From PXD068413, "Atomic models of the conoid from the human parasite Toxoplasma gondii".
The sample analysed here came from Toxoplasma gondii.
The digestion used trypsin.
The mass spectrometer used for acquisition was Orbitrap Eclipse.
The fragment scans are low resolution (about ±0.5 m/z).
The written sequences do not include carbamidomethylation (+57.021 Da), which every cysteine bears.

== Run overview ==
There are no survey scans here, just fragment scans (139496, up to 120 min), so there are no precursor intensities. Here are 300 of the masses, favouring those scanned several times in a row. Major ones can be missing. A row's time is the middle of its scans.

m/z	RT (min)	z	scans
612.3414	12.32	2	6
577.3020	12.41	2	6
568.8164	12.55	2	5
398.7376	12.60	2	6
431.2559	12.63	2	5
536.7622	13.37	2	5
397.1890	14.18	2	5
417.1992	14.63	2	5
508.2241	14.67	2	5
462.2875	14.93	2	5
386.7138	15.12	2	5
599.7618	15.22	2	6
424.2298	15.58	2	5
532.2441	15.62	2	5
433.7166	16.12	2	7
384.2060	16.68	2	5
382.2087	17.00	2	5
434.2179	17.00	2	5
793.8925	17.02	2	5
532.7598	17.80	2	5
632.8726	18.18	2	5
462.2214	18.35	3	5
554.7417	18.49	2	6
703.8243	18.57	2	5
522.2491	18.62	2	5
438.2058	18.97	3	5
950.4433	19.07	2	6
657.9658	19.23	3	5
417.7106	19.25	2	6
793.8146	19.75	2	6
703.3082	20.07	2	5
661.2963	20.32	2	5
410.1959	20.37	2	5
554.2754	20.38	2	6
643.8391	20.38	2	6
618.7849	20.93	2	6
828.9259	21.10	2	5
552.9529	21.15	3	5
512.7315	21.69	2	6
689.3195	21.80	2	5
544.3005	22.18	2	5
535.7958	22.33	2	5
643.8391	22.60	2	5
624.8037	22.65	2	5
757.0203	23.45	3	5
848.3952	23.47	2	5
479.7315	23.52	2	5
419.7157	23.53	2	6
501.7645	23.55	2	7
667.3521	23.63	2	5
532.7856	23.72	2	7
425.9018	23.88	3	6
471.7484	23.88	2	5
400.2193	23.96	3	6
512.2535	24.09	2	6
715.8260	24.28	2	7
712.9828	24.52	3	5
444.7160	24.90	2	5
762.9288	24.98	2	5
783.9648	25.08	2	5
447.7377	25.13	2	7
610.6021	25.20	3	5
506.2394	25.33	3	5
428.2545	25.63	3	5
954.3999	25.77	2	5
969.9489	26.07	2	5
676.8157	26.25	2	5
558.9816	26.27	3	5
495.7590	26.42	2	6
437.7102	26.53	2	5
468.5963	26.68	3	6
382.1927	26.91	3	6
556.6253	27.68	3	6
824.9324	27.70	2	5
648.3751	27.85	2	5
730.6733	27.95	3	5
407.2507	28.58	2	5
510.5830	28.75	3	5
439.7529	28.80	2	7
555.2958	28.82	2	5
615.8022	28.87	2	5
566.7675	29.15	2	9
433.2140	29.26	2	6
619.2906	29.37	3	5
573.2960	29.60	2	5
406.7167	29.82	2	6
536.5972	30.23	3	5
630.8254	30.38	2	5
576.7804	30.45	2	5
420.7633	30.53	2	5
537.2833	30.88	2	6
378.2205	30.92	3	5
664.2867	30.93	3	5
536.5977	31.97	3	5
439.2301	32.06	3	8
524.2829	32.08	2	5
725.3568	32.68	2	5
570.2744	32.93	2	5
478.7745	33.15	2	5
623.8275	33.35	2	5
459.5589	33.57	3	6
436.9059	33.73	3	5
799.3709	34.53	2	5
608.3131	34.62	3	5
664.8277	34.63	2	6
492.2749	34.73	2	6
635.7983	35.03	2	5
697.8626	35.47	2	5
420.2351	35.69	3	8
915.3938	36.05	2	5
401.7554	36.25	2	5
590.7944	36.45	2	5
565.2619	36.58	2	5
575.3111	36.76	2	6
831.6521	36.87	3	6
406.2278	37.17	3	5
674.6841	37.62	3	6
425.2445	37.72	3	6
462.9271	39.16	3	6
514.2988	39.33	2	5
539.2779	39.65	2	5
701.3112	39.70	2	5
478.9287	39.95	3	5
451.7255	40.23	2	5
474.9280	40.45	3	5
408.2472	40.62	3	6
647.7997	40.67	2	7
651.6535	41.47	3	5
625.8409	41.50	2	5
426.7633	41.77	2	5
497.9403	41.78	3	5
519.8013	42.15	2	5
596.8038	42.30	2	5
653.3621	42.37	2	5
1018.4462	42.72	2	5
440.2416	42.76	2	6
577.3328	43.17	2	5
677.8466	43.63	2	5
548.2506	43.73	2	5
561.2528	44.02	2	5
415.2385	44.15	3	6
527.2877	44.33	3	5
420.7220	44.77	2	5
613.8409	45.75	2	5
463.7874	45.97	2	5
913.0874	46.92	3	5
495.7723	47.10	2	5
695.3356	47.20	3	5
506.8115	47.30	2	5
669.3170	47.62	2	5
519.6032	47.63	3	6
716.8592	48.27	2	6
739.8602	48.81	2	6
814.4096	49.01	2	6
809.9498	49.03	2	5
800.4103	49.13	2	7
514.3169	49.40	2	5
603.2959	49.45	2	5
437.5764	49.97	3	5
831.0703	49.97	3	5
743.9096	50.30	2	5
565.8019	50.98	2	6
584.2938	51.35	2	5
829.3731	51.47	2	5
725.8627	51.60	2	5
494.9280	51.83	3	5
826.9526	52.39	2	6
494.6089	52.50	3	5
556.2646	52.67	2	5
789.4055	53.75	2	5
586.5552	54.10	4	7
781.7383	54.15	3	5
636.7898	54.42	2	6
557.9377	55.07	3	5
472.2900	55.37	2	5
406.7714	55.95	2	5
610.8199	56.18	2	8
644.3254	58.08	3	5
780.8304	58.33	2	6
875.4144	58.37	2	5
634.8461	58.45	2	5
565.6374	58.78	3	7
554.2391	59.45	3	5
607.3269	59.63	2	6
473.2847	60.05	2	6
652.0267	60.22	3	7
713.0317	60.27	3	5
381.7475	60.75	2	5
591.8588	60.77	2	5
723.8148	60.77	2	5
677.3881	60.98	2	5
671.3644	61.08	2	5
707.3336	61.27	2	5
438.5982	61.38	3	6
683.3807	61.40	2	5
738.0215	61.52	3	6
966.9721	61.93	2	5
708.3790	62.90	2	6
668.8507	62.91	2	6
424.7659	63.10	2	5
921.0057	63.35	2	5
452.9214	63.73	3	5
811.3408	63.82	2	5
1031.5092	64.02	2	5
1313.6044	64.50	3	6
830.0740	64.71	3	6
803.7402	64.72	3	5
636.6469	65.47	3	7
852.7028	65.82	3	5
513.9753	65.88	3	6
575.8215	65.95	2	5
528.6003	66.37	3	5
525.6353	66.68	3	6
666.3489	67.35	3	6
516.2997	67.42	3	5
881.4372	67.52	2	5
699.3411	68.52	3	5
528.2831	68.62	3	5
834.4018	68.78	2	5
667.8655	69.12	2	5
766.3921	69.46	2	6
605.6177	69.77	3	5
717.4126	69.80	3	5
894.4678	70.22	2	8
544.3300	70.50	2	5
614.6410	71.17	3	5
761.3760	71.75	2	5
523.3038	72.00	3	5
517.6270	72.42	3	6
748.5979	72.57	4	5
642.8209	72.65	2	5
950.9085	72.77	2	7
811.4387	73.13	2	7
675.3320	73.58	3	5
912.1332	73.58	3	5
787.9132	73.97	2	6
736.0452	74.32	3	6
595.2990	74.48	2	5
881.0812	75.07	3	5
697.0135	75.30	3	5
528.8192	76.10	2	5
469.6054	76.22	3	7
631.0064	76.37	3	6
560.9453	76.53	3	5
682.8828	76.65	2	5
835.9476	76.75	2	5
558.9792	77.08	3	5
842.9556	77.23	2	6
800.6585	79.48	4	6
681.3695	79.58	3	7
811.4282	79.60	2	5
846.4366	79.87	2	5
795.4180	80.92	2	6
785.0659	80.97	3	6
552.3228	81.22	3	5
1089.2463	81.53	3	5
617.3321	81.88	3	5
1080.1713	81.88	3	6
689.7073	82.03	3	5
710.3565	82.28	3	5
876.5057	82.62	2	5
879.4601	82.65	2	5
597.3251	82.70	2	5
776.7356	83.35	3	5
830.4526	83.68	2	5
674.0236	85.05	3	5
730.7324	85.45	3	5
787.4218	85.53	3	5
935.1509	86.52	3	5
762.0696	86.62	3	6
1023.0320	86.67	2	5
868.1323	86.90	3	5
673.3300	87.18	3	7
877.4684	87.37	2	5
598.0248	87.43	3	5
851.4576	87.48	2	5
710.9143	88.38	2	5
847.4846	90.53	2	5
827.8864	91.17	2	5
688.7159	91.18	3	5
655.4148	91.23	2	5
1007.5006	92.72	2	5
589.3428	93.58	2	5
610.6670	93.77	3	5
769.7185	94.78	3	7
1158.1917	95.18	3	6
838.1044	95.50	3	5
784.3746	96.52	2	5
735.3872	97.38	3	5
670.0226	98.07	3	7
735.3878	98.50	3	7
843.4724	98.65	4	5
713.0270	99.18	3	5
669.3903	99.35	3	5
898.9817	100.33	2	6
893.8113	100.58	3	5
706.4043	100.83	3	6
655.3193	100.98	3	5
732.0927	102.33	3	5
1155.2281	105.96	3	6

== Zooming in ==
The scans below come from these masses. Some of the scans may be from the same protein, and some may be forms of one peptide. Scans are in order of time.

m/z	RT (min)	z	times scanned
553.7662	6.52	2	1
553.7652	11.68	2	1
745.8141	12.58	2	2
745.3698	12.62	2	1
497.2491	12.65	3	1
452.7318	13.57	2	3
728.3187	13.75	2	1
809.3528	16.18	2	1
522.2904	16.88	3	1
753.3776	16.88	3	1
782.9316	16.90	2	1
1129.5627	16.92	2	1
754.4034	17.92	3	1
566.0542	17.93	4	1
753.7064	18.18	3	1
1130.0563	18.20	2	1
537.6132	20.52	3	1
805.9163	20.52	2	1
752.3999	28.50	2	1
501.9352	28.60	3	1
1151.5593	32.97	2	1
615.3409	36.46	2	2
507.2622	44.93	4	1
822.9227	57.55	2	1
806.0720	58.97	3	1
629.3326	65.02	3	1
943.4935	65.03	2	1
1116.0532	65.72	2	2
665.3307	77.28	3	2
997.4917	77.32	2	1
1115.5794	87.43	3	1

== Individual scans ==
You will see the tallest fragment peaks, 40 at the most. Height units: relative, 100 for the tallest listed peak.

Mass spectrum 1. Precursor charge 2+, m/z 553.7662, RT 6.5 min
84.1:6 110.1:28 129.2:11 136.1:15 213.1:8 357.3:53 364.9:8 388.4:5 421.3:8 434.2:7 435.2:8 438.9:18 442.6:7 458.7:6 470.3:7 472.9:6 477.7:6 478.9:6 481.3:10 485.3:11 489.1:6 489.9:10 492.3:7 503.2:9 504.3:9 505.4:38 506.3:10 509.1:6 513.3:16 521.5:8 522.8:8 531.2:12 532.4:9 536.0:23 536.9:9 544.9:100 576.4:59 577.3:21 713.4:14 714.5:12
Best match: ETYHAAASTR [0.99]
Protein: NLI interacting factor family phosphatase (TGRH88_036460, A0A7J6K769)
Matched peaks:
parent-H2O(2+): 544.9
y6: 576.4
y7(2+): 357.3
y5: 505.4
immonium H: 110.1
y6+i: 577.3
y8(2+): 438.9
b4-H2O: 513.3
immonium Y: 136.1
y7: 713.4
b4: 531.2
y5+i: 506.3
a4: 503.2
b2-H2O: 213.1
y4: 434.2

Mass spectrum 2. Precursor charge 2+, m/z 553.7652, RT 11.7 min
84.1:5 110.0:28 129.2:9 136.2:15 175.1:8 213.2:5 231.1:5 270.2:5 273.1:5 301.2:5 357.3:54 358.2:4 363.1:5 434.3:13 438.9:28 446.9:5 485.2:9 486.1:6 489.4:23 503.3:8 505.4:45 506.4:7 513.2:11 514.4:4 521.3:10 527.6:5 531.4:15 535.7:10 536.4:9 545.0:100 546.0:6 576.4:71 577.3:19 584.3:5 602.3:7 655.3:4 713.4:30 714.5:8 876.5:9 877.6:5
The same precursor as scan 1, but 5 min later. Recurring here: scan 1's b4, y4, y5, y6, y7, y7(2+) and y8(2+).
Best match: ETYHAAASTR [0.99]
Protein: NLI interacting factor family phosphatase (TGRH88_036460, A0A7J6K769)
Matched peaks:
parent-H2O(2+): 545.0
y6: 576.4
y7(2+): 357.3
y5: 505.4
y7: 713.4
immonium H: 110.0
y8(2+): 438.9
y9(2+): 489.4
y6+i: 577.3
immonium Y: 136.2
b4: 531.4
y4: 434.3
b4-H2O: 513.2
y8: 876.5
a4: 503.3
y7+i: 714.5
y1: 175.1
b5: 602.3
y5+i: 506.4
b2: 231.1
b2-H2O: 213.2
y3: 363.1
y8+i: 877.6
b5-H2O: 584.3
b4-H2O+i: 514.4
b6-H2O: 655.3

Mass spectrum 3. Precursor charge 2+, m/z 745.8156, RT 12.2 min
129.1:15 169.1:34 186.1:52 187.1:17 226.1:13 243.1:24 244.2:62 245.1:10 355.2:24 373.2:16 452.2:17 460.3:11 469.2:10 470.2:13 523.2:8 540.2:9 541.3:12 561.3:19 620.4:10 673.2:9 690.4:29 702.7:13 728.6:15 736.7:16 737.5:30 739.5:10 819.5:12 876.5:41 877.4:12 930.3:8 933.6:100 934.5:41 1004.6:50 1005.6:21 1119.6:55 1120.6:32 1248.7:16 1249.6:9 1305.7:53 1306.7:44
Best match: GQGEDAGGEETSEPK [0.99]
Protein: NLI interacting factor family phosphatase (TGRH88_036460, A0A7J6K769)
Matched peaks:
y9: 933.6
y2: 244.2
y11: 1119.6
y13: 1305.7
b2: 186.1
y10: 1004.6
y13+i: 1306.7
y8: 876.5
y9+i: 934.5
b2-NH3: 169.1
y11+i: 1120.6
y6: 690.4
b3: 243.1
b4-NH3: 355.2
y10+i: 1005.6
y5: 561.3
y3: 373.2
y12: 1248.7
parent-H2O(2+): 736.7
y1-H2O: 129.1
b3-NH3: 226.1
b5-NH3: 470.2
y7: 819.5
b6-NH3: 541.3
y8+i: 877.4
y4: 460.3
b5-H2O: 469.2
b6-H2O: 540.2
y12+i: 1249.6
b10: 930.3

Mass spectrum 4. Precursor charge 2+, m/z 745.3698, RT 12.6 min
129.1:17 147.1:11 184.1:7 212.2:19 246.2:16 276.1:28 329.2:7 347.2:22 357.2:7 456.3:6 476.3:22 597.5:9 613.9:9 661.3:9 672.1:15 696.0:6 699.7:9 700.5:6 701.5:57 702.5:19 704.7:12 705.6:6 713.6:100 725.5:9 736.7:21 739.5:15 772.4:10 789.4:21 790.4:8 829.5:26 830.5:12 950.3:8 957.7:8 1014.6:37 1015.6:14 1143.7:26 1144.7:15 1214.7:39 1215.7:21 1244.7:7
Best match: M(ox)KAEGQGAPQTEVK [0.99]
Protein: NLI interacting factor family phosphatase (TGRH88_036460, A0A7J6K769)
Matched peaks:
y6: 701.5
y12: 1214.7
y10: 1014.6
b2: 276.1
y8: 829.5
y11: 1143.7
b4 or y4: 476.3
b3: 347.2
y12+i: 1215.7
b8: 789.4
parent-H2O(2+): 736.7
y6+i: 702.5
y1-H2O: 129.1
y2: 246.2
y11+i: 1144.7
y13(2+): 672.1
y10+i: 1015.6
y8+i: 830.5
y1: 147.1
y7: 772.4
b6: 661.3
b8+i: 790.4
y9: 957.7
b12: 1244.7
y3-H2O: 357.2
b3-H2O: 329.2

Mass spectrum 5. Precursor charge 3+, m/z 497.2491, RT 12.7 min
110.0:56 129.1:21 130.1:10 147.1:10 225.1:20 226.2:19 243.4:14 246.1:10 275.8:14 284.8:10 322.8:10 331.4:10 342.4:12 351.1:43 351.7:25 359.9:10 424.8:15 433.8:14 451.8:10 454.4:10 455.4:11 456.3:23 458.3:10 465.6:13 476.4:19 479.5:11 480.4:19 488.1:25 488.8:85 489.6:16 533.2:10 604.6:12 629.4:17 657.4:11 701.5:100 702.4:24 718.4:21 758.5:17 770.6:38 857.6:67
Same neutral mass as scan 4, in a different charge state and at about the same time. Recurring here: that scan's y1, y2 and y6.
Best match: M(ox)KAEGQGAPQTEVK [0.99]
Protein: NLI interacting factor family phosphatase (TGRH88_036460, A0A7J6K769)
Matched peaks:
y6: 701.5
y6+i: 702.4
b7: 718.4
y1-H2O: 129.1
y4 or b4: 476.4
y5: 604.6
y9(2+): 479.5
y2: 246.1
b7(2+): 359.9
b4-H2O or y4-H2O: 458.3
b6(2+): 331.4
y1: 147.1
b5: 533.2

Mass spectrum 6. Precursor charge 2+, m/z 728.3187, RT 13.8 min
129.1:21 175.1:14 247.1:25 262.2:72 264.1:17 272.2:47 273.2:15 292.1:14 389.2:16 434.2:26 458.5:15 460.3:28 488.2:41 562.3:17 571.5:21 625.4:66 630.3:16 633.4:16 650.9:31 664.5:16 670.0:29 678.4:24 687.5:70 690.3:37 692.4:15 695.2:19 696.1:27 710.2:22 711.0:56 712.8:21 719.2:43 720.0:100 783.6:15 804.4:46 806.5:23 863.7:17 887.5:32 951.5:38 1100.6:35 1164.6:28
Best match: QYGGVM(ox)NGAQGDSR [0.99]
Protein: NLI interacting factor family phosphatase (TGRH88_036460, A0A7J6K769)
Matched peaks:
y2: 262.2
y8: 804.4
parent-H2O(2+): 719.2
b5-NH3: 488.2
y9: 951.5
y7: 690.3
y12: 1164.6
y4: 434.2
a2: 264.1
y5: 562.3
y6: 633.4
y13(2+): 664.5
b4-NH3: 389.2
b2: 292.1
y1: 175.1

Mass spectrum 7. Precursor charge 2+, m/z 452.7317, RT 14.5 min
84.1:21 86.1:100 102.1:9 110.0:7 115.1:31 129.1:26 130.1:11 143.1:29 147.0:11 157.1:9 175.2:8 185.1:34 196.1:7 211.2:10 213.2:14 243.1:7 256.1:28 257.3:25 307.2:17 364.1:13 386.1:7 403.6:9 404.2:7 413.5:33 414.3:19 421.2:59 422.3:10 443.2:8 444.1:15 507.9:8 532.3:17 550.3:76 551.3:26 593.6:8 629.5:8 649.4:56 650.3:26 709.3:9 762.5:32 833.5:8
Best match: AALVEGGCK [0.99]
Protein: NLI interacting factor family phosphatase (TGRH88_036460, A0A7J6K769)
Matched peaks:
immonium L/I: 86.1
y5: 550.3
y4: 421.2
y6: 649.4
y7: 762.5
a2: 115.1
b2: 143.1
b3: 256.1
y5+i: 551.3
y1-H2O: 129.1
y6+i: 650.3
y2: 307.2
y5-H2O: 532.3
y3: 364.1
y1: 147.0
y4(2+): 211.2
y4+i: 422.3
y8: 833.5
y4-NH3: 404.2

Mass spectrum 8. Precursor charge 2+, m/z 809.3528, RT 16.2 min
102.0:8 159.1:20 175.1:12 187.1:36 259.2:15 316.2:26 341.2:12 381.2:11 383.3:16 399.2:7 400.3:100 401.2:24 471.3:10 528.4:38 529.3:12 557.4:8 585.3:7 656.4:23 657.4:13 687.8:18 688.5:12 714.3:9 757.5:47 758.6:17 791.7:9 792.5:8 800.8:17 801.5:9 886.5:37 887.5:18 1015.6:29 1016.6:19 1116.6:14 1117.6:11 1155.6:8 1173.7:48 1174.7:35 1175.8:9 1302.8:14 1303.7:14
Best match: DAEEGTEETQGAPGAR [0.99]
Protein: NLI interacting factor family phosphatase (TGRH88_036460, A0A7J6K769)
Matched peaks:
y4: 400.3
y12: 1173.7
y8: 757.5
y6: 528.4
y9: 886.5
b2: 187.1
y12+i: 1174.7
y10: 1015.6
b3: 316.2
y4+i: 401.2
y7: 656.4
a2: 159.1
y10+i: 1016.6
y9+i: 887.5
y8+i: 758.6
y4-NH3: 383.3
y11: 1116.6
y13+i: 1303.7
y13: 1302.8
y7+i: 657.4
y1: 175.1
y6+i: 529.3
y11+i: 1117.6
y5: 471.3
b7-H2O: 714.3
y12-H2O: 1155.6
b6-H2O: 585.3

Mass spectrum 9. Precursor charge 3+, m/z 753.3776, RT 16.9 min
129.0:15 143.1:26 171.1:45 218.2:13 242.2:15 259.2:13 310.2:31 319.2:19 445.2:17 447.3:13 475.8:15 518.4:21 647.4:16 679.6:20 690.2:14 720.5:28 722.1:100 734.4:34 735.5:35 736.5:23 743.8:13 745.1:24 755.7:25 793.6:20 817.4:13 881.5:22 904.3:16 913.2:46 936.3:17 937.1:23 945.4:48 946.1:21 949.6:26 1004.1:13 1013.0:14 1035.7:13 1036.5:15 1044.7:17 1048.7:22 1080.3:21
Best match: VAAQPRPTQVNGGTM(ox)SEAQTAK [0.99]
Protein: NLI interacting factor family phosphatase (TGRH88_036460, A0A7J6K769)
Matched peaks:
y18(2+): 945.4
b2: 171.1
y7: 734.4
b7: 720.5
a2: 143.1
b9: 949.6
y8: 881.5
b10: 1048.7
y21(2+): 1080.3
y5: 518.4
a8: 793.6
y3: 319.2
y20(2+): 1044.7
y6: 647.4
b3: 242.2
y20-H2O(2+): 1035.7
y4: 447.3
y2: 218.2

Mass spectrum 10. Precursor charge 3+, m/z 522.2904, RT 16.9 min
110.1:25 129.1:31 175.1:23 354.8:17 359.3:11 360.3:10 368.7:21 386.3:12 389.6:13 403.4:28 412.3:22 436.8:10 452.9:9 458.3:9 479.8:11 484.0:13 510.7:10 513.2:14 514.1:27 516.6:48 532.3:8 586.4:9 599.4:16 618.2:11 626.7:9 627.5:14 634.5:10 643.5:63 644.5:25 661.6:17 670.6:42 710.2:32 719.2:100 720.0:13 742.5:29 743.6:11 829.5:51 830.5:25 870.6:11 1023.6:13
Best match: KPSSAAGHSVGQVLAR [0.99]
Protein: NLI interacting factor family phosphatase (TGRH88_036460, A0A7J6K769)
Matched peaks:
y15(2+): 719.2
y6: 643.5
y8: 829.5
parent-H2O(3+): 516.6
y14(2+): 670.6
y15-H2O(2+): 710.2
y7: 742.5
b9-H2O(2+) or b13(3+): 403.4
y6+i: 644.5
immonium H: 110.1
y8+i: 830.5
y1: 175.1
b9(2+): 412.3
b8(2+): 368.7
y14-H2O(2+): 661.6
b7: 599.4
y10: 1023.6
y12(3+): 389.6
y9(2+): 484.0
y7+i: 743.6
y15(3+): 479.8
y3: 359.3
y5: 586.4
b10-H2O(2+): 452.9
y4: 458.3

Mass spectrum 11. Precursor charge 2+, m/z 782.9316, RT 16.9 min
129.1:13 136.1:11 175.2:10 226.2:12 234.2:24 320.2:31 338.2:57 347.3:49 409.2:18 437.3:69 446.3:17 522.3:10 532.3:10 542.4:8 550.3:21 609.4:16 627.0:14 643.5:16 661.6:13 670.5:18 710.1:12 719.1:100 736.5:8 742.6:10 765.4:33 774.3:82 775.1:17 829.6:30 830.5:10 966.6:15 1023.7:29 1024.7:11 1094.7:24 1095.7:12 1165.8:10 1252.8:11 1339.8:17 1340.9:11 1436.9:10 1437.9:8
The same neutral mass as scan 10, in a different charge state and at about the same time. Recurring here: that scan's y1, y6, y7, y8, y10, y14(2+) and y15(2+).
Best match: KPSSAAGHSVGQVLAR [0.99]
Protein: NLI interacting factor family phosphatase (TGRH88_036460, A0A7J6K769)
Matched peaks:
y15(2+): 719.1
parent-H2O(2+): 774.3
y8: 829.6
y10: 1023.7
y11: 1094.7
y14(2+): 670.5
y14: 1339.8
y6: 643.5
y9: 966.6
y13(2+): 627.0
y14-H2O(2+): 661.6
y11+i: 1095.7
y15-H2O(2+): 710.1
b2: 226.2
y14+i: 1340.9
y10+i: 1024.7
y13: 1252.8
y1: 175.2
y12: 1165.8
y15: 1436.9
y7: 742.6
y8+i: 830.5
b8: 736.5
y15+i: 1437.9
b6: 542.4

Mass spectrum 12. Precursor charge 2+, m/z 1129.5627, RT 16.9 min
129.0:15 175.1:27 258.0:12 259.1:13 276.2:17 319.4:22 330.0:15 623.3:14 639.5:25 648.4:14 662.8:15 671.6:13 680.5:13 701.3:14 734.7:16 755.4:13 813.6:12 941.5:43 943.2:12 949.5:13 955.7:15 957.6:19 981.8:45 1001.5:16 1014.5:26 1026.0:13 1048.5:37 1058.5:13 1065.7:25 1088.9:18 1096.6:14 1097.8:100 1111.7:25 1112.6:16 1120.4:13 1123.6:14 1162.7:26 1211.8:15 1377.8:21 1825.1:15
Same neutral mass as scan 9, at another charge and at about the same time. The peaks in common include scan 9's b9, b10, y3 and y7.
Best match: VAAQPRPTQVNGGTM(ox)SEAQTAK [0.90]
Protein: NLI interacting factor family phosphatase (TGRH88_036460, A0A7J6K769)
Matched peaks:
b10: 1048.5
b11: 1162.7
y3: 319.4
b14: 1377.8
y7: 734.7
b6: 623.3
y11: 1096.6
b9: 949.5
parent-H2O(2+): 1120.4

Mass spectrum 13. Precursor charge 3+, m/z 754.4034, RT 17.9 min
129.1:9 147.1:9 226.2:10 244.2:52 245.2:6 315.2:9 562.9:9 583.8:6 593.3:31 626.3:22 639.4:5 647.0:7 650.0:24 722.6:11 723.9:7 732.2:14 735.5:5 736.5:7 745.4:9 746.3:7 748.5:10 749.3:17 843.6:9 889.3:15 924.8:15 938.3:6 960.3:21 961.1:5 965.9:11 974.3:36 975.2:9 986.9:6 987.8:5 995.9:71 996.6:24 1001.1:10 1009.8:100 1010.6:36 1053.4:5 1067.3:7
Best match: RPVSTVQGSHSRPAGVCVAAPK [0.90]
Protein: NLI interacting factor family phosphatase (TGRH88_036460, A0A7J6K769)
Matched peaks:
b20(2+): 1009.8
y2: 244.2
b19(2+): 974.3
b17(3+): 593.3
b19(3+): 650.0
b18(3+): 626.3
b17(2+): 889.3
parent-H2O(3+): 748.5
a2 or y2-H2O: 226.2
y3: 315.2
y1: 147.1
a1 or y1-H2O: 129.1
b12(2+): 647.0
b18(2+): 938.3
y21(2+): 1053.4

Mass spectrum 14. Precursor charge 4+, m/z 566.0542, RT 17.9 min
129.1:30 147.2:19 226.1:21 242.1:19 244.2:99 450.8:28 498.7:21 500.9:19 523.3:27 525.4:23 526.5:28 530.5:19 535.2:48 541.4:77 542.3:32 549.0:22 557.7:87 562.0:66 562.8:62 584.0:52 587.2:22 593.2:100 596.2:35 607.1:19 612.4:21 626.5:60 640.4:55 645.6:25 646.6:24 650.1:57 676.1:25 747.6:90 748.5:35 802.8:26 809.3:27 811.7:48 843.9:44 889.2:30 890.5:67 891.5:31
Same neutral mass as scan 13, in a different charge state and at about the same time. Shared peaks include that scan's b17(2+), b17(3+), b19(3+), y1 and y2.
Best match: RPVSTVQGSHSRPAGVCVAAPK [0.99]
Protein: NLI interacting factor family phosphatase (TGRH88_036460, A0A7J6K769)
Matched peaks:
b17(3+): 593.2
y2: 244.2
y15(2+): 747.6
b5: 541.4
parent-H2O(4+): 562.0
b19(3+): 650.1
b6: 640.4
y16(2+): 811.7
b5+i: 542.3
b17(2+): 889.2
a1 or y1-H2O: 129.1
y13(3+): 450.8
b16(2+): 809.3
b5-H2O: 523.3
b10(2+): 525.4
a2 or y2-H2O: 226.1
y15(3+): 498.7
a6: 612.4
y12(2+): 607.1
y1: 147.2

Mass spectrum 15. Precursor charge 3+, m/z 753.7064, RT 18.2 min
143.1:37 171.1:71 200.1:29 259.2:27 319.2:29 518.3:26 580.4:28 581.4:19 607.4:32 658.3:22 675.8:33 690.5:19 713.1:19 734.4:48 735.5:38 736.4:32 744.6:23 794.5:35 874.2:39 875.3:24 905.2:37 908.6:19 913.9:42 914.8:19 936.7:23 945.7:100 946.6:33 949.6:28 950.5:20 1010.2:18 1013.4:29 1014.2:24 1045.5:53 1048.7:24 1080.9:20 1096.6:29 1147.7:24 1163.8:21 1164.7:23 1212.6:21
Against scan 9, the neutral mass is about 0.99 Da heavier. Shared peaks include scan 9's b2, b9, b10, y3, y5, y7 and y18(2+).
Best match: VAAQPRPTQVN(deam)GGTM(ox)SEAQTAK [0.85]; alternatively something unlisted [0.15]
Protein: NLI interacting factor family phosphatase (TGRH88_036460, A0A7J6K769)
Matched peaks:
y18(2+): 945.7
b2: 171.1
y7: 734.4
a2: 143.1
y3: 319.2
y2-H2O: 200.1
y11: 1096.6
b9: 949.6
y5: 518.3
b10: 1048.7
y18-H2O(2+): 936.7
b11: 1163.8
y21(2+): 1080.9
b9+i: 950.5

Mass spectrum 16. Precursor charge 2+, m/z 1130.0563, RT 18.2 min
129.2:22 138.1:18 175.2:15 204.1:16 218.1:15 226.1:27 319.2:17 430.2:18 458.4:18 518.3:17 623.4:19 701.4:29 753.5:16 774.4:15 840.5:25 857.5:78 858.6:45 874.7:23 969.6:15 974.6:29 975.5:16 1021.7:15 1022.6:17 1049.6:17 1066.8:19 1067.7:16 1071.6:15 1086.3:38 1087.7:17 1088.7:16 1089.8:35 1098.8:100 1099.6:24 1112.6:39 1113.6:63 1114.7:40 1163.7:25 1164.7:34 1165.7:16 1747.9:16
Best match: VAAQPRPTQVN(deam)GGTM(ox)SEAQTAK [0.35]; alternatively VAAQPRPTQ(deam)VNGGTM(ox)SEAQTAK [0.20]; alternatively something unlisted [0.45]
Protein: NLI interacting factor family phosphatase (TGRH88_036460, A0A7J6K769), if the peptide is right
Matched peaks (best match):
b11: 1163.7
y1-H2O: 129.2
b6: 623.4
y4-NH3: 430.2
y5: 518.3
y10-NH3: 1022.6
y3: 319.2
y2: 218.1
y21-H2O(2+): 1071.6
b20(2+): 1021.7

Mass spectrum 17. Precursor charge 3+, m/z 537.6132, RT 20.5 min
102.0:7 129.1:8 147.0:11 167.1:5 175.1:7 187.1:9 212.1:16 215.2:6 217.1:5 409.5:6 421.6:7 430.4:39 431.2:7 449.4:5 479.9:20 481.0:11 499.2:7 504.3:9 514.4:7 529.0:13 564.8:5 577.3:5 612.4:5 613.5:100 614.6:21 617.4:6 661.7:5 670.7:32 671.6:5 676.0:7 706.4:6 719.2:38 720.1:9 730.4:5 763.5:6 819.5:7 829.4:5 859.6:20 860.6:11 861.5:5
Best match: SSPNPTQLRQETPR [0.99]
Protein: NLI interacting factor family phosphatase (TGRH88_036460, A0A7J6K769)
Matched peaks:
y10(2+): 613.5
y12(2+) or b13(2+): 719.2
y11(2+) or b12(2+): 670.7
y12(3+): 479.9
a2: 147.0
y3(2+): 187.1
y8(2+): 514.4
y9(2+): 564.8
y5-H2O: 612.4

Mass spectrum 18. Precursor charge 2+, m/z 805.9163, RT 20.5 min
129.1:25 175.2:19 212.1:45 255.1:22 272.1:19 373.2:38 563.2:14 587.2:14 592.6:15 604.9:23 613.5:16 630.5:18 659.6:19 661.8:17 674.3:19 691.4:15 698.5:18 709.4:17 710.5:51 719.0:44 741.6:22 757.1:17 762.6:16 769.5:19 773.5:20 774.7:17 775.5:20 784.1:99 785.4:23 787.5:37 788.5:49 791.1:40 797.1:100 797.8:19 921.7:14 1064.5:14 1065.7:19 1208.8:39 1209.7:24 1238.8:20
Best match: SSPNPTQLRQETPR [0.99]
Protein: NLI interacting factor family phosphatase (TGRH88_036460, A0A7J6K769)
Matched peaks:
parent-H2O(2+): 797.1
y12(2+) or b13(2+): 719.0
y3: 373.2
y2-NH3 or b3-NH3: 255.1
b11: 1238.8
b3 or y2: 272.1
y1 or b2: 175.2
y6-NH3: 769.5
y5: 630.5
y10(2+): 613.5
y13(2+): 762.6

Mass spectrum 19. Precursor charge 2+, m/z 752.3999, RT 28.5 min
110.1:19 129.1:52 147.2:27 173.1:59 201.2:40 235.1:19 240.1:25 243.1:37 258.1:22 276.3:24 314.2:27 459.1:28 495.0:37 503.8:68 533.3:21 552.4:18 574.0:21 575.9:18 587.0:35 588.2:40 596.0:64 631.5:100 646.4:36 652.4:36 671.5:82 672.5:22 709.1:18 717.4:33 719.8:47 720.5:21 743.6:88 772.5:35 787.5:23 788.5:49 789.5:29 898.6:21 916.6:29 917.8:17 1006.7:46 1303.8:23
Best match: LEAPSPHTPAAASVR [0.90]
Protein: NLI interacting factor family phosphatase (TGRH88_036460, A0A7J6K769)
Matched peaks:
y13(2+): 631.5
parent-H2O(2+): 743.6
y7: 671.5
y10(2+): 503.8
y12(2+): 596.0
y10: 1006.7
b2: 243.1
y8: 772.5
b3: 314.2
y7+i: 672.5
immonium H: 110.1

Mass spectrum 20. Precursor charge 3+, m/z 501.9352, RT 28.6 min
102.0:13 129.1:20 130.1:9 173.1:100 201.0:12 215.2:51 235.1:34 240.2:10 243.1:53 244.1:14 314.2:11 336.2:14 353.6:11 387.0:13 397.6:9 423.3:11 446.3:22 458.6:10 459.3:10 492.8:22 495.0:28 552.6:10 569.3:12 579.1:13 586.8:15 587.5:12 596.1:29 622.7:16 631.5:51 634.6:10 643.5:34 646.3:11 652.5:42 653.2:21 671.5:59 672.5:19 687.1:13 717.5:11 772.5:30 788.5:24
Same neutral mass as scan 19, at another charge and at about the same time. The peaks in common include scan 19's b2, b3, y7, y8, y12(2+) and y13(2+).
Best match: LEAPSPHTPAAASVR [0.90]
Protein: NLI interacting factor family phosphatase (TGRH88_036460, A0A7J6K769)
Matched peaks:
y7: 671.5
b2: 243.1
y13(2+): 631.5
a2: 215.2
y8: 772.5
y12(2+): 596.1
y10-H2O(2+): 495.0
y7+i: 672.5
y7(2+) or y10(3+): 336.2
y8(2+): 387.0
b3: 314.2

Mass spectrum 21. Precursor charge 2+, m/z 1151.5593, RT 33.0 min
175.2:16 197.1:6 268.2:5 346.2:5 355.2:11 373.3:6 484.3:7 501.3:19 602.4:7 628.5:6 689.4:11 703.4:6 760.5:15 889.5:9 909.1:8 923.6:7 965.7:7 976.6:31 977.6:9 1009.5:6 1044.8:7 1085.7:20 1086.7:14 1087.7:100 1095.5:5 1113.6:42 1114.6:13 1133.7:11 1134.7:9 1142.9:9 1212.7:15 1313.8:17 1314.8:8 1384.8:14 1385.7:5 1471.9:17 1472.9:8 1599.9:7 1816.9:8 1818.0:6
Best match: LTASLGCQSATVHSEASTPTQR [0.99]
Protein: NLI interacting factor family phosphatase (TGRH88_036460, A0A7J6K769)
Matched peaks:
y10: 1113.6
y9: 976.6
y4: 501.3
y14: 1471.9
y12: 1313.8
y1: 175.2
y7: 760.5
y11: 1212.7
y13: 1384.8
y10+i: 1114.6
y6: 689.4
b4-H2O: 355.2
y8: 889.5
parent-H2O(2+): 1142.9
y9+i: 977.6
y17(2+): 909.1
y12+i: 1314.8
y17: 1816.9
y14+i: 1472.9
y15: 1599.9
y18(2+): 965.7
y5: 602.4
y20(2+): 1044.8
y4-NH3: 484.3
b7: 703.4
y17+i: 1818.0
b4: 373.3
b2-H2O: 197.1
b3-H2O: 268.2

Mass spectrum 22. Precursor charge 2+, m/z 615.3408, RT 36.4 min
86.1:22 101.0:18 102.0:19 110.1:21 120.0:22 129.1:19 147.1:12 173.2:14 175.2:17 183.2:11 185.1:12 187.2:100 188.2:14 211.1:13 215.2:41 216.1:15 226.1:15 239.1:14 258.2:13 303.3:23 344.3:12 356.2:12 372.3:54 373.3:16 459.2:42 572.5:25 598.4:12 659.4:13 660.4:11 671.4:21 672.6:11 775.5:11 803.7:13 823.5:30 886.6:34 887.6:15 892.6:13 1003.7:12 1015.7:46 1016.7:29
Best match: TLESQVLSPQK [0.99]
Protein: NLI interacting factor family phosphatase (TGRH88_036460, A0A7J6K769)
Matched peaks:
a2: 187.2
y3: 372.3
y9: 1015.7
y4: 459.2
b2: 215.2
y8: 886.6
y9+i: 1016.7
y5: 572.5
immonium L/I: 86.1
y6: 671.4
y1-H2O: 129.1
y3+i: 373.3
y8+i: 887.6
y2-NH3: 258.2
b3: 344.3
y1: 147.1
y6+i: 672.6

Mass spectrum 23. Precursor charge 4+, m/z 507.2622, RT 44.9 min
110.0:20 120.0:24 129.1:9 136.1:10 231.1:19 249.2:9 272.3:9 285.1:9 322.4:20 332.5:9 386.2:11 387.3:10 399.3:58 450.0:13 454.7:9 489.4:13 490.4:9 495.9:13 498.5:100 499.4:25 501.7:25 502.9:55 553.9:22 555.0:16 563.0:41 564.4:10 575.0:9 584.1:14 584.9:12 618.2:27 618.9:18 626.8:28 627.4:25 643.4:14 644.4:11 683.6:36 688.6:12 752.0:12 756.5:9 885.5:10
Best match: QFTFHLQEPTPQGSRPR [0.99]
Protein: NLI interacting factor family phosphatase (TGRH88_036460, A0A7J6K769)
Matched peaks:
y9(2+): 498.5
y7(2+): 399.3
parent-H2O(4+): 502.9
y10(2+): 563.0
y12(2+): 683.6
y11(2+): 626.8
immonium F: 120.0
immonium H: 110.0
y8(2+): 450.0
y13(2+): 752.0
b7-NH3: 885.5
b13(2+) or b6-H2O: 756.5
y2: 272.3

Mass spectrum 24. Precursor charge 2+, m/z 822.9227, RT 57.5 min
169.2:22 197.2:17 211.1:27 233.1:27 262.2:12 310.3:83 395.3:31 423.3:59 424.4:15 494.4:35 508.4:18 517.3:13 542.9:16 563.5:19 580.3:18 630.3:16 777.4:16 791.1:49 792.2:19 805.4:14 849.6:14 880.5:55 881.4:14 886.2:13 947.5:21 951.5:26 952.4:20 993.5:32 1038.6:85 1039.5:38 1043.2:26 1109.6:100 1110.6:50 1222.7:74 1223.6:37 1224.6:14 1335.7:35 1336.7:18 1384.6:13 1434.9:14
Best match: LPVLLASAGNESACSR [0.99]
Protein: NLI interacting factor family phosphatase (TGRH88_036460, A0A7J6K769)
Matched peaks:
y11: 1109.6
y10: 1038.6
b3: 310.3
y12: 1222.7
b4: 423.3
y8: 880.5
y11+i: 1110.6
y10+i: 1039.5
y12+i: 1223.6
y13: 1335.7
a4: 395.3
b2: 211.1
y9: 951.5
a5: 508.4
y5: 580.3
y13+i: 1336.7
b4+i: 424.4
y14: 1434.9
y7-H2O: 805.4
y8+i: 881.4
y2: 262.2

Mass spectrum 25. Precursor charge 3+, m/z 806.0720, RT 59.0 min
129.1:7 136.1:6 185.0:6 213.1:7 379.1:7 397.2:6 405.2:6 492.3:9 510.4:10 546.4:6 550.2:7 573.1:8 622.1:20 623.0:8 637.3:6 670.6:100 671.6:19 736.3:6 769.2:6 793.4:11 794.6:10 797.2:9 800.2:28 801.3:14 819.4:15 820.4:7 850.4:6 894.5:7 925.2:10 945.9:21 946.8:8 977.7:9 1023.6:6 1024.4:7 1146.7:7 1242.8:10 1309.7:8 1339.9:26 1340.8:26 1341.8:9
Best match: TSSEYPDPSLPPPALAGGAAHPGAR [0.90]
Protein: NLI interacting factor family phosphatase (TGRH88_036460, A0A7J6K769)
Matched peaks:
y15(2+): 670.6
parent-H2O(3+): 800.2
y15: 1339.9
y14(2+): 622.1
y18(2+): 819.4
y9: 793.4
y14: 1242.8
y20(2+): 925.2
y11: 977.7
a11: 1146.7
b5-H2O: 550.2
b4: 405.2
y9(2+): 397.2
immonium Y: 136.1
y18(3+): 546.4
y8: 736.3

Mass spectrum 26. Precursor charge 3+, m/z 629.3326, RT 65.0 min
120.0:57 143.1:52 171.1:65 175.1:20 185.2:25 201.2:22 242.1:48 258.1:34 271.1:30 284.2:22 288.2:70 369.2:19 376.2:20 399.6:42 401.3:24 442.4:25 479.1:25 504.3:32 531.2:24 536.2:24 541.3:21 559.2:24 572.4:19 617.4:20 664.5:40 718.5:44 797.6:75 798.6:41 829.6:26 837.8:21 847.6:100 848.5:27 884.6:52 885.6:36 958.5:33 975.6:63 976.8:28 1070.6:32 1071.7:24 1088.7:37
Best match: TSAVSIPCSVSPQLQGVR [0.90]
Protein: NLI interacting factor family phosphatase (TGRH88_036460, A0A7J6K769)
Matched peaks:
b17-H2O(2+): 847.6
y7: 797.6
b2-H2O: 171.1
y8: 884.6
b3-H2O: 242.1
y7(2+): 399.6
y7+i: 798.6
y12(2+): 664.5
y8+i: 885.6
y10: 1070.6
y10(2+) or b11-H2O(2+): 536.2
y10+i: 1071.7
b6: 559.2
b6-H2O: 541.3
y1: 175.1
y5: 572.4

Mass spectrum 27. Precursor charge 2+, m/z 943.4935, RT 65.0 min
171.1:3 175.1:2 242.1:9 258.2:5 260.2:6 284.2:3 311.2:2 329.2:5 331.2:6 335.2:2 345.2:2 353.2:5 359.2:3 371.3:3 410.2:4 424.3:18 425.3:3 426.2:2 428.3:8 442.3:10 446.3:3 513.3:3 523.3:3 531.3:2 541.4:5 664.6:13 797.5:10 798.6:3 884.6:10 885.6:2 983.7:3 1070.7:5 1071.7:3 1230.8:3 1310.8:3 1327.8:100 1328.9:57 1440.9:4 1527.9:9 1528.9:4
The same neutral mass as scan 26, at another charge and at about the same time. The peaks in common include that scan's y1, y7, y8, y10 and y12(2+).
Best match: TSAVSIPCSVSPQLQGVR [0.99]
Protein: NLI interacting factor family phosphatase (TGRH88_036460, A0A7J6K769)
Matched peaks:
y12: 1327.8
y12+i: 1328.9
y12(2+): 664.6
y4-NH3: 442.3
y7: 797.5
y8: 884.6
b3-H2O: 242.1
y14: 1527.9
b5-H2O: 428.3
b3: 260.2
y10: 1070.7
b6-H2O: 541.4
y14+i: 1528.9
y13: 1440.9
b5: 446.3
b4: 359.2
y12-NH3: 1310.8
y11: 1230.8
b2-H2O: 171.1
y9: 983.7
a6: 531.3
y1: 175.1

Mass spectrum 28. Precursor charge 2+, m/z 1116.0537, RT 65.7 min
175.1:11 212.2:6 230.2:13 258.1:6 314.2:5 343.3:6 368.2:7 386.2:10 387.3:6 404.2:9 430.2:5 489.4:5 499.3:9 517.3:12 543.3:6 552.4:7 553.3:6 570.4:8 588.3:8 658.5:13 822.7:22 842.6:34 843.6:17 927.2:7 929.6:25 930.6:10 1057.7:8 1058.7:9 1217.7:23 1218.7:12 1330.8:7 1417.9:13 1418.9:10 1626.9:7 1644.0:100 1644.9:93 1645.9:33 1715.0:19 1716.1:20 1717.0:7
Best match: SSTQLAPESLCQSPSPSSLVR [0.99]
Protein: NLI interacting factor family phosphatase (TGRH88_036460, A0A7J6K769)
Matched peaks:
y15: 1644.0
y15+i: 1644.9
y8: 842.6
y9: 929.6
y11: 1217.7
y15(2+): 822.7
y16+i: 1716.1
y16: 1715.0
y8+i: 843.6
y13: 1417.9
y6: 658.5
b5: 517.3
y11+i: 1218.7
b2 or y1: 175.1
y13+i: 1418.9
b4-H2O: 386.2
y9+i: 930.6
b4: 404.2
b5-H2O: 499.3
b6: 588.3
b6-H2O: 570.4
y10: 1057.7
y12: 1330.8
y15-NH3: 1626.9
b3-H2O: 258.1
y5-H2O: 543.3
a5: 489.4

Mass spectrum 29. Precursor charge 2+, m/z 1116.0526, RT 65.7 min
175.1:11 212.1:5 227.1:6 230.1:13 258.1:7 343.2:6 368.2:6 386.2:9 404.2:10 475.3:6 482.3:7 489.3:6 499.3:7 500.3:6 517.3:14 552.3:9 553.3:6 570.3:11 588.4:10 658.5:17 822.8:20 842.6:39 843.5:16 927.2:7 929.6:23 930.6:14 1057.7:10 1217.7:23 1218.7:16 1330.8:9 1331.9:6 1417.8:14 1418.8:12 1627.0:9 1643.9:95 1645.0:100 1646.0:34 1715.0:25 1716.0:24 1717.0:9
Same precursor as scan 28 and at about the same time. Shared peaks include scan 28's y9, y10, y11, y12, y13, y15, y15(2+) and y16.
Best match: SSTQLAPESLCQSPSPSSLVR [0.99]
Protein: NLI interacting factor family phosphatase (TGRH88_036460, A0A7J6K769)
Matched peaks:
y15+i: 1645.0
y15: 1643.9
y8: 842.6
y16: 1715.0
y16+i: 1716.0
y11: 1217.7
y9: 929.6
y15(2+): 822.8
y6: 658.5
y8+i: 843.5
y11+i: 1218.7
b5: 517.3
y9+i: 930.6
y13: 1417.8
y13+i: 1418.8
y1 or b2: 175.1
b6-H2O: 570.3
b6: 588.4
b4: 404.2
y10: 1057.7
b4-H2O: 386.2
y12: 1330.8
b5-H2O: 499.3
b3-H2O: 258.1
a5: 489.3
y12+i: 1331.9

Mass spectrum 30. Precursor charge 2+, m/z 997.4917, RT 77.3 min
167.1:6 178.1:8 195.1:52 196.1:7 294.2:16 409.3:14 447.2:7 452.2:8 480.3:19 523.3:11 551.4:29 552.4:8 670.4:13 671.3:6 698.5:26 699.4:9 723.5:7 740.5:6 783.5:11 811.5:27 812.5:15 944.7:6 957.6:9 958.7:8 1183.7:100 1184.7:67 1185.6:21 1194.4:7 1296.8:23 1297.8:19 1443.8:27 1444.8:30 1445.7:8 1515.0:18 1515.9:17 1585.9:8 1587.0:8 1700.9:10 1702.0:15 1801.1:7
Best match: GHVDAAFLPESFYLSQGR [0.99]
Protein: NLI interacting factor family phosphatase (TGRH88_036460, A0A7J6K769)
Matched peaks:
y10: 1183.7
y10+i: 1184.7
b2: 195.1
y12+i: 1444.8
b6: 551.4
y12: 1443.8
b8: 811.5
b7: 698.5
y11: 1296.8
y11+i: 1297.8
b5: 480.3
y13: 1515.0
y13+i: 1515.9
b3: 294.2
b8+i: 812.5
b4: 409.3
a7: 670.4
a8: 783.5
a6: 523.3
y15: 1700.9
y8: 957.6
b7+i: 699.4
a5: 452.2
b6+i: 552.4
y14+i: 1587.0
y14: 1585.9
y6: 723.5
y4: 447.2
a2: 167.1

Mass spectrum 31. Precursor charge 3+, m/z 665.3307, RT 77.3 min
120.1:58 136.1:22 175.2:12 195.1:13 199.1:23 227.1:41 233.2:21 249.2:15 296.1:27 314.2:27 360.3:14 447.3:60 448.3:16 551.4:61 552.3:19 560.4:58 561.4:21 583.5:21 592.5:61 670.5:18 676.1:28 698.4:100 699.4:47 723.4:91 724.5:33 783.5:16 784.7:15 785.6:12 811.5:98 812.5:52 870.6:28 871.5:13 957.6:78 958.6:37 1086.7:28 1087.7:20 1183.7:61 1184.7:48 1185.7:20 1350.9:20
The same neutral mass as scan 30, at another charge and at about the same time. Recurring here: scan 30's b2, b6, b7, b8, y4, y6, y8 and y10.
Best match: GHVDAAFLPESFYLSQGR [0.99]
Protein: NLI interacting factor family phosphatase (TGRH88_036460, A0A7J6K769)
Matched peaks:
b7: 698.4
b8: 811.5
y6: 723.4
y8: 957.6
y10(2+): 592.5
y10: 1183.7
b6: 551.4
y4: 447.3
immonium F: 120.1
y5: 560.4
b8+i: 812.5
y10+i: 1184.7
b7+i: 699.4
y8+i: 958.6
y6+i: 724.5
y7: 870.6
y9: 1086.7
immonium Y: 136.1
y5+i: 561.4
y10-H2O(2+): 583.5
y9+i: 1087.7
b6+i: 552.3
a7: 670.5
y4+i: 448.3
a8: 783.5
y3: 360.3
y7+i: 871.5
b2: 195.1
y1: 175.2

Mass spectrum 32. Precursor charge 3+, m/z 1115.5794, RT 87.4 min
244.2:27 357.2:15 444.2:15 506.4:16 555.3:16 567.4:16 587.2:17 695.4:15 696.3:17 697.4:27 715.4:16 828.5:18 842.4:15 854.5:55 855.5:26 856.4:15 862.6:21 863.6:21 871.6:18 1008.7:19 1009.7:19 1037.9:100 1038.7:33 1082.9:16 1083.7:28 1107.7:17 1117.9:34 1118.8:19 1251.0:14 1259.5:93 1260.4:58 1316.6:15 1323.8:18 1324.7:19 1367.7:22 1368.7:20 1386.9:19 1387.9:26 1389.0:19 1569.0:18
Best match: LQGDDGEIPSVCPPVLVSTSSVVHGQTLSLPR [0.90]
Protein: NLI interacting factor family phosphatase (TGRH88_036460, A0A7J6K769)
Matched peaks:
y20(2+): 1037.9
y24(2+): 1259.5
y8-NH3: 854.5
y21(2+): 1117.9
a11: 1083.7
b7-H2O: 697.4
y8-NH3+i: 855.5
y9: 1008.7
y8: 871.6
b8: 828.5
y15: 1569.0
y10: 1107.7
y5-H2O: 567.4
b7: 715.4

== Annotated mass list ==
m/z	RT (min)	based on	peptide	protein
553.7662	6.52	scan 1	ETYHAAASTR	NLI interacting factor family phosphatase (A0A7J6K769)
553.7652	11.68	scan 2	ETYHAAASTR	NLI interacting factor family phosphatase (A0A7J6K769)
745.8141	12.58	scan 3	GQGEDAGGEETSEPK	NLI interacting factor family phosphatase (A0A7J6K769)
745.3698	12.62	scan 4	M(ox)KAEGQGAPQTEVK	NLI interacting factor family phosphatase (A0A7J6K769)
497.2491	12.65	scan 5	M(ox)KAEGQGAPQTEVK	NLI interacting factor family phosphatase (A0A7J6K769)
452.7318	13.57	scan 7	AALVEGGCK	NLI interacting factor family phosphatase (A0A7J6K769)
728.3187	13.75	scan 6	QYGGVM(ox)NGAQGDSR	NLI interacting factor family phosphatase (A0A7J6K769)
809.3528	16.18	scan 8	DAEEGTEETQGAPGAR	NLI interacting factor family phosphatase (A0A7J6K769)
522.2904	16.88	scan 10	KPSSAAGHSVGQVLAR	NLI interacting factor family phosphatase (A0A7J6K769)
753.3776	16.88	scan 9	VAAQPRPTQVNGGTM(ox)SEAQTAK	NLI interacting factor family phosphatase (A0A7J6K769)
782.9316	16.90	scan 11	KPSSAAGHSVGQVLAR	NLI interacting factor family phosphatase (A0A7J6K769)
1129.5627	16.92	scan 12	VAAQPRPTQVNGGTM(ox)SEAQTAK	NLI interacting factor family phosphatase (A0A7J6K769)
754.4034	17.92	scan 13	RPVSTVQGSHSRPAGVCVAAPK	NLI interacting factor family phosphatase (A0A7J6K769)
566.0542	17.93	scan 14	RPVSTVQGSHSRPAGVCVAAPK	NLI interacting factor family phosphatase (A0A7J6K769)
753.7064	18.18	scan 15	VAAQPRPTQVN(deam)GGTM(ox)SEAQTAK	NLI interacting factor family phosphatase (A0A7J6K769)
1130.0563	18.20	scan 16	VAAQPRPTQVN(deam)GGTM(ox)SEAQTAK (only a guess)	NLI interacting factor family phosphatase (A0A7J6K769), if the peptide is right
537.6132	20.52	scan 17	SSPNPTQLRQETPR	NLI interacting factor family phosphatase (A0A7J6K769)
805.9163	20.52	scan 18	SSPNPTQLRQETPR	NLI interacting factor family phosphatase (A0A7J6K769)
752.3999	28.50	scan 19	LEAPSPHTPAAASVR	NLI interacting factor family phosphatase (A0A7J6K769)
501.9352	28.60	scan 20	LEAPSPHTPAAASVR	NLI interacting factor family phosphatase (A0A7J6K769)
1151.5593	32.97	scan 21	LTASLGCQSATVHSEASTPTQR	NLI interacting factor family phosphatase (A0A7J6K769)
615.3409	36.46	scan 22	TLESQVLSPQK	NLI interacting factor family phosphatase (A0A7J6K769)
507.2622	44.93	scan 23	QFTFHLQEPTPQGSRPR	NLI interacting factor family phosphatase (A0A7J6K769)
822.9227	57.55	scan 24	LPVLLASAGNESACSR	NLI interacting factor family phosphatase (A0A7J6K769)
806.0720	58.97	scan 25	TSSEYPDPSLPPPALAGGAAHPGAR	NLI interacting factor family phosphatase (A0A7J6K769)
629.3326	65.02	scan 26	TSAVSIPCSVSPQLQGVR	NLI interacting factor family phosphatase (A0A7J6K769)
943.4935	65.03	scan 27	TSAVSIPCSVSPQLQGVR	NLI interacting factor family phosphatase (A0A7J6K769)
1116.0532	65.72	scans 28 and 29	SSTQLAPESLCQSPSPSSLVR	NLI interacting factor family phosphatase (A0A7J6K769)
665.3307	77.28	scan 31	GHVDAAFLPESFYLSQGR	NLI interacting factor family phosphatase (A0A7J6K769)
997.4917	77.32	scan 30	GHVDAAFLPESFYLSQGR	NLI interacting factor family phosphatase (A0A7J6K769)
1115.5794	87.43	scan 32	LQGDDGEIPSVCPPVLVSTSSVVHGQTLSLPR	NLI interacting factor family phosphatase (A0A7J6K769)

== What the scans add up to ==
- Scans 1, 2, 3, 4, 5, 6, 7, 8, 9, 10, 11, 12, 13, 14, 15, 17, 18, 19, 20, 21, 22, 23, 24, 25, 26, 27, 28, 29, 30, 31 and 32: 20 peptides of NLI interacting factor family phosphatase (TGRH88_036460, A0A7J6K769). These scans cover residues 862-892, 899-907, 926-943, 1011-1042, 1129-1145, 1178-1218, 1234-1243, 1297-1339, 1401-1416, 1431-1458, 1481-1502, 1537-1547, 1553-1592, 1634-1648 and 1670-1683 of its 2253 residues. Scan 16 may belong here too.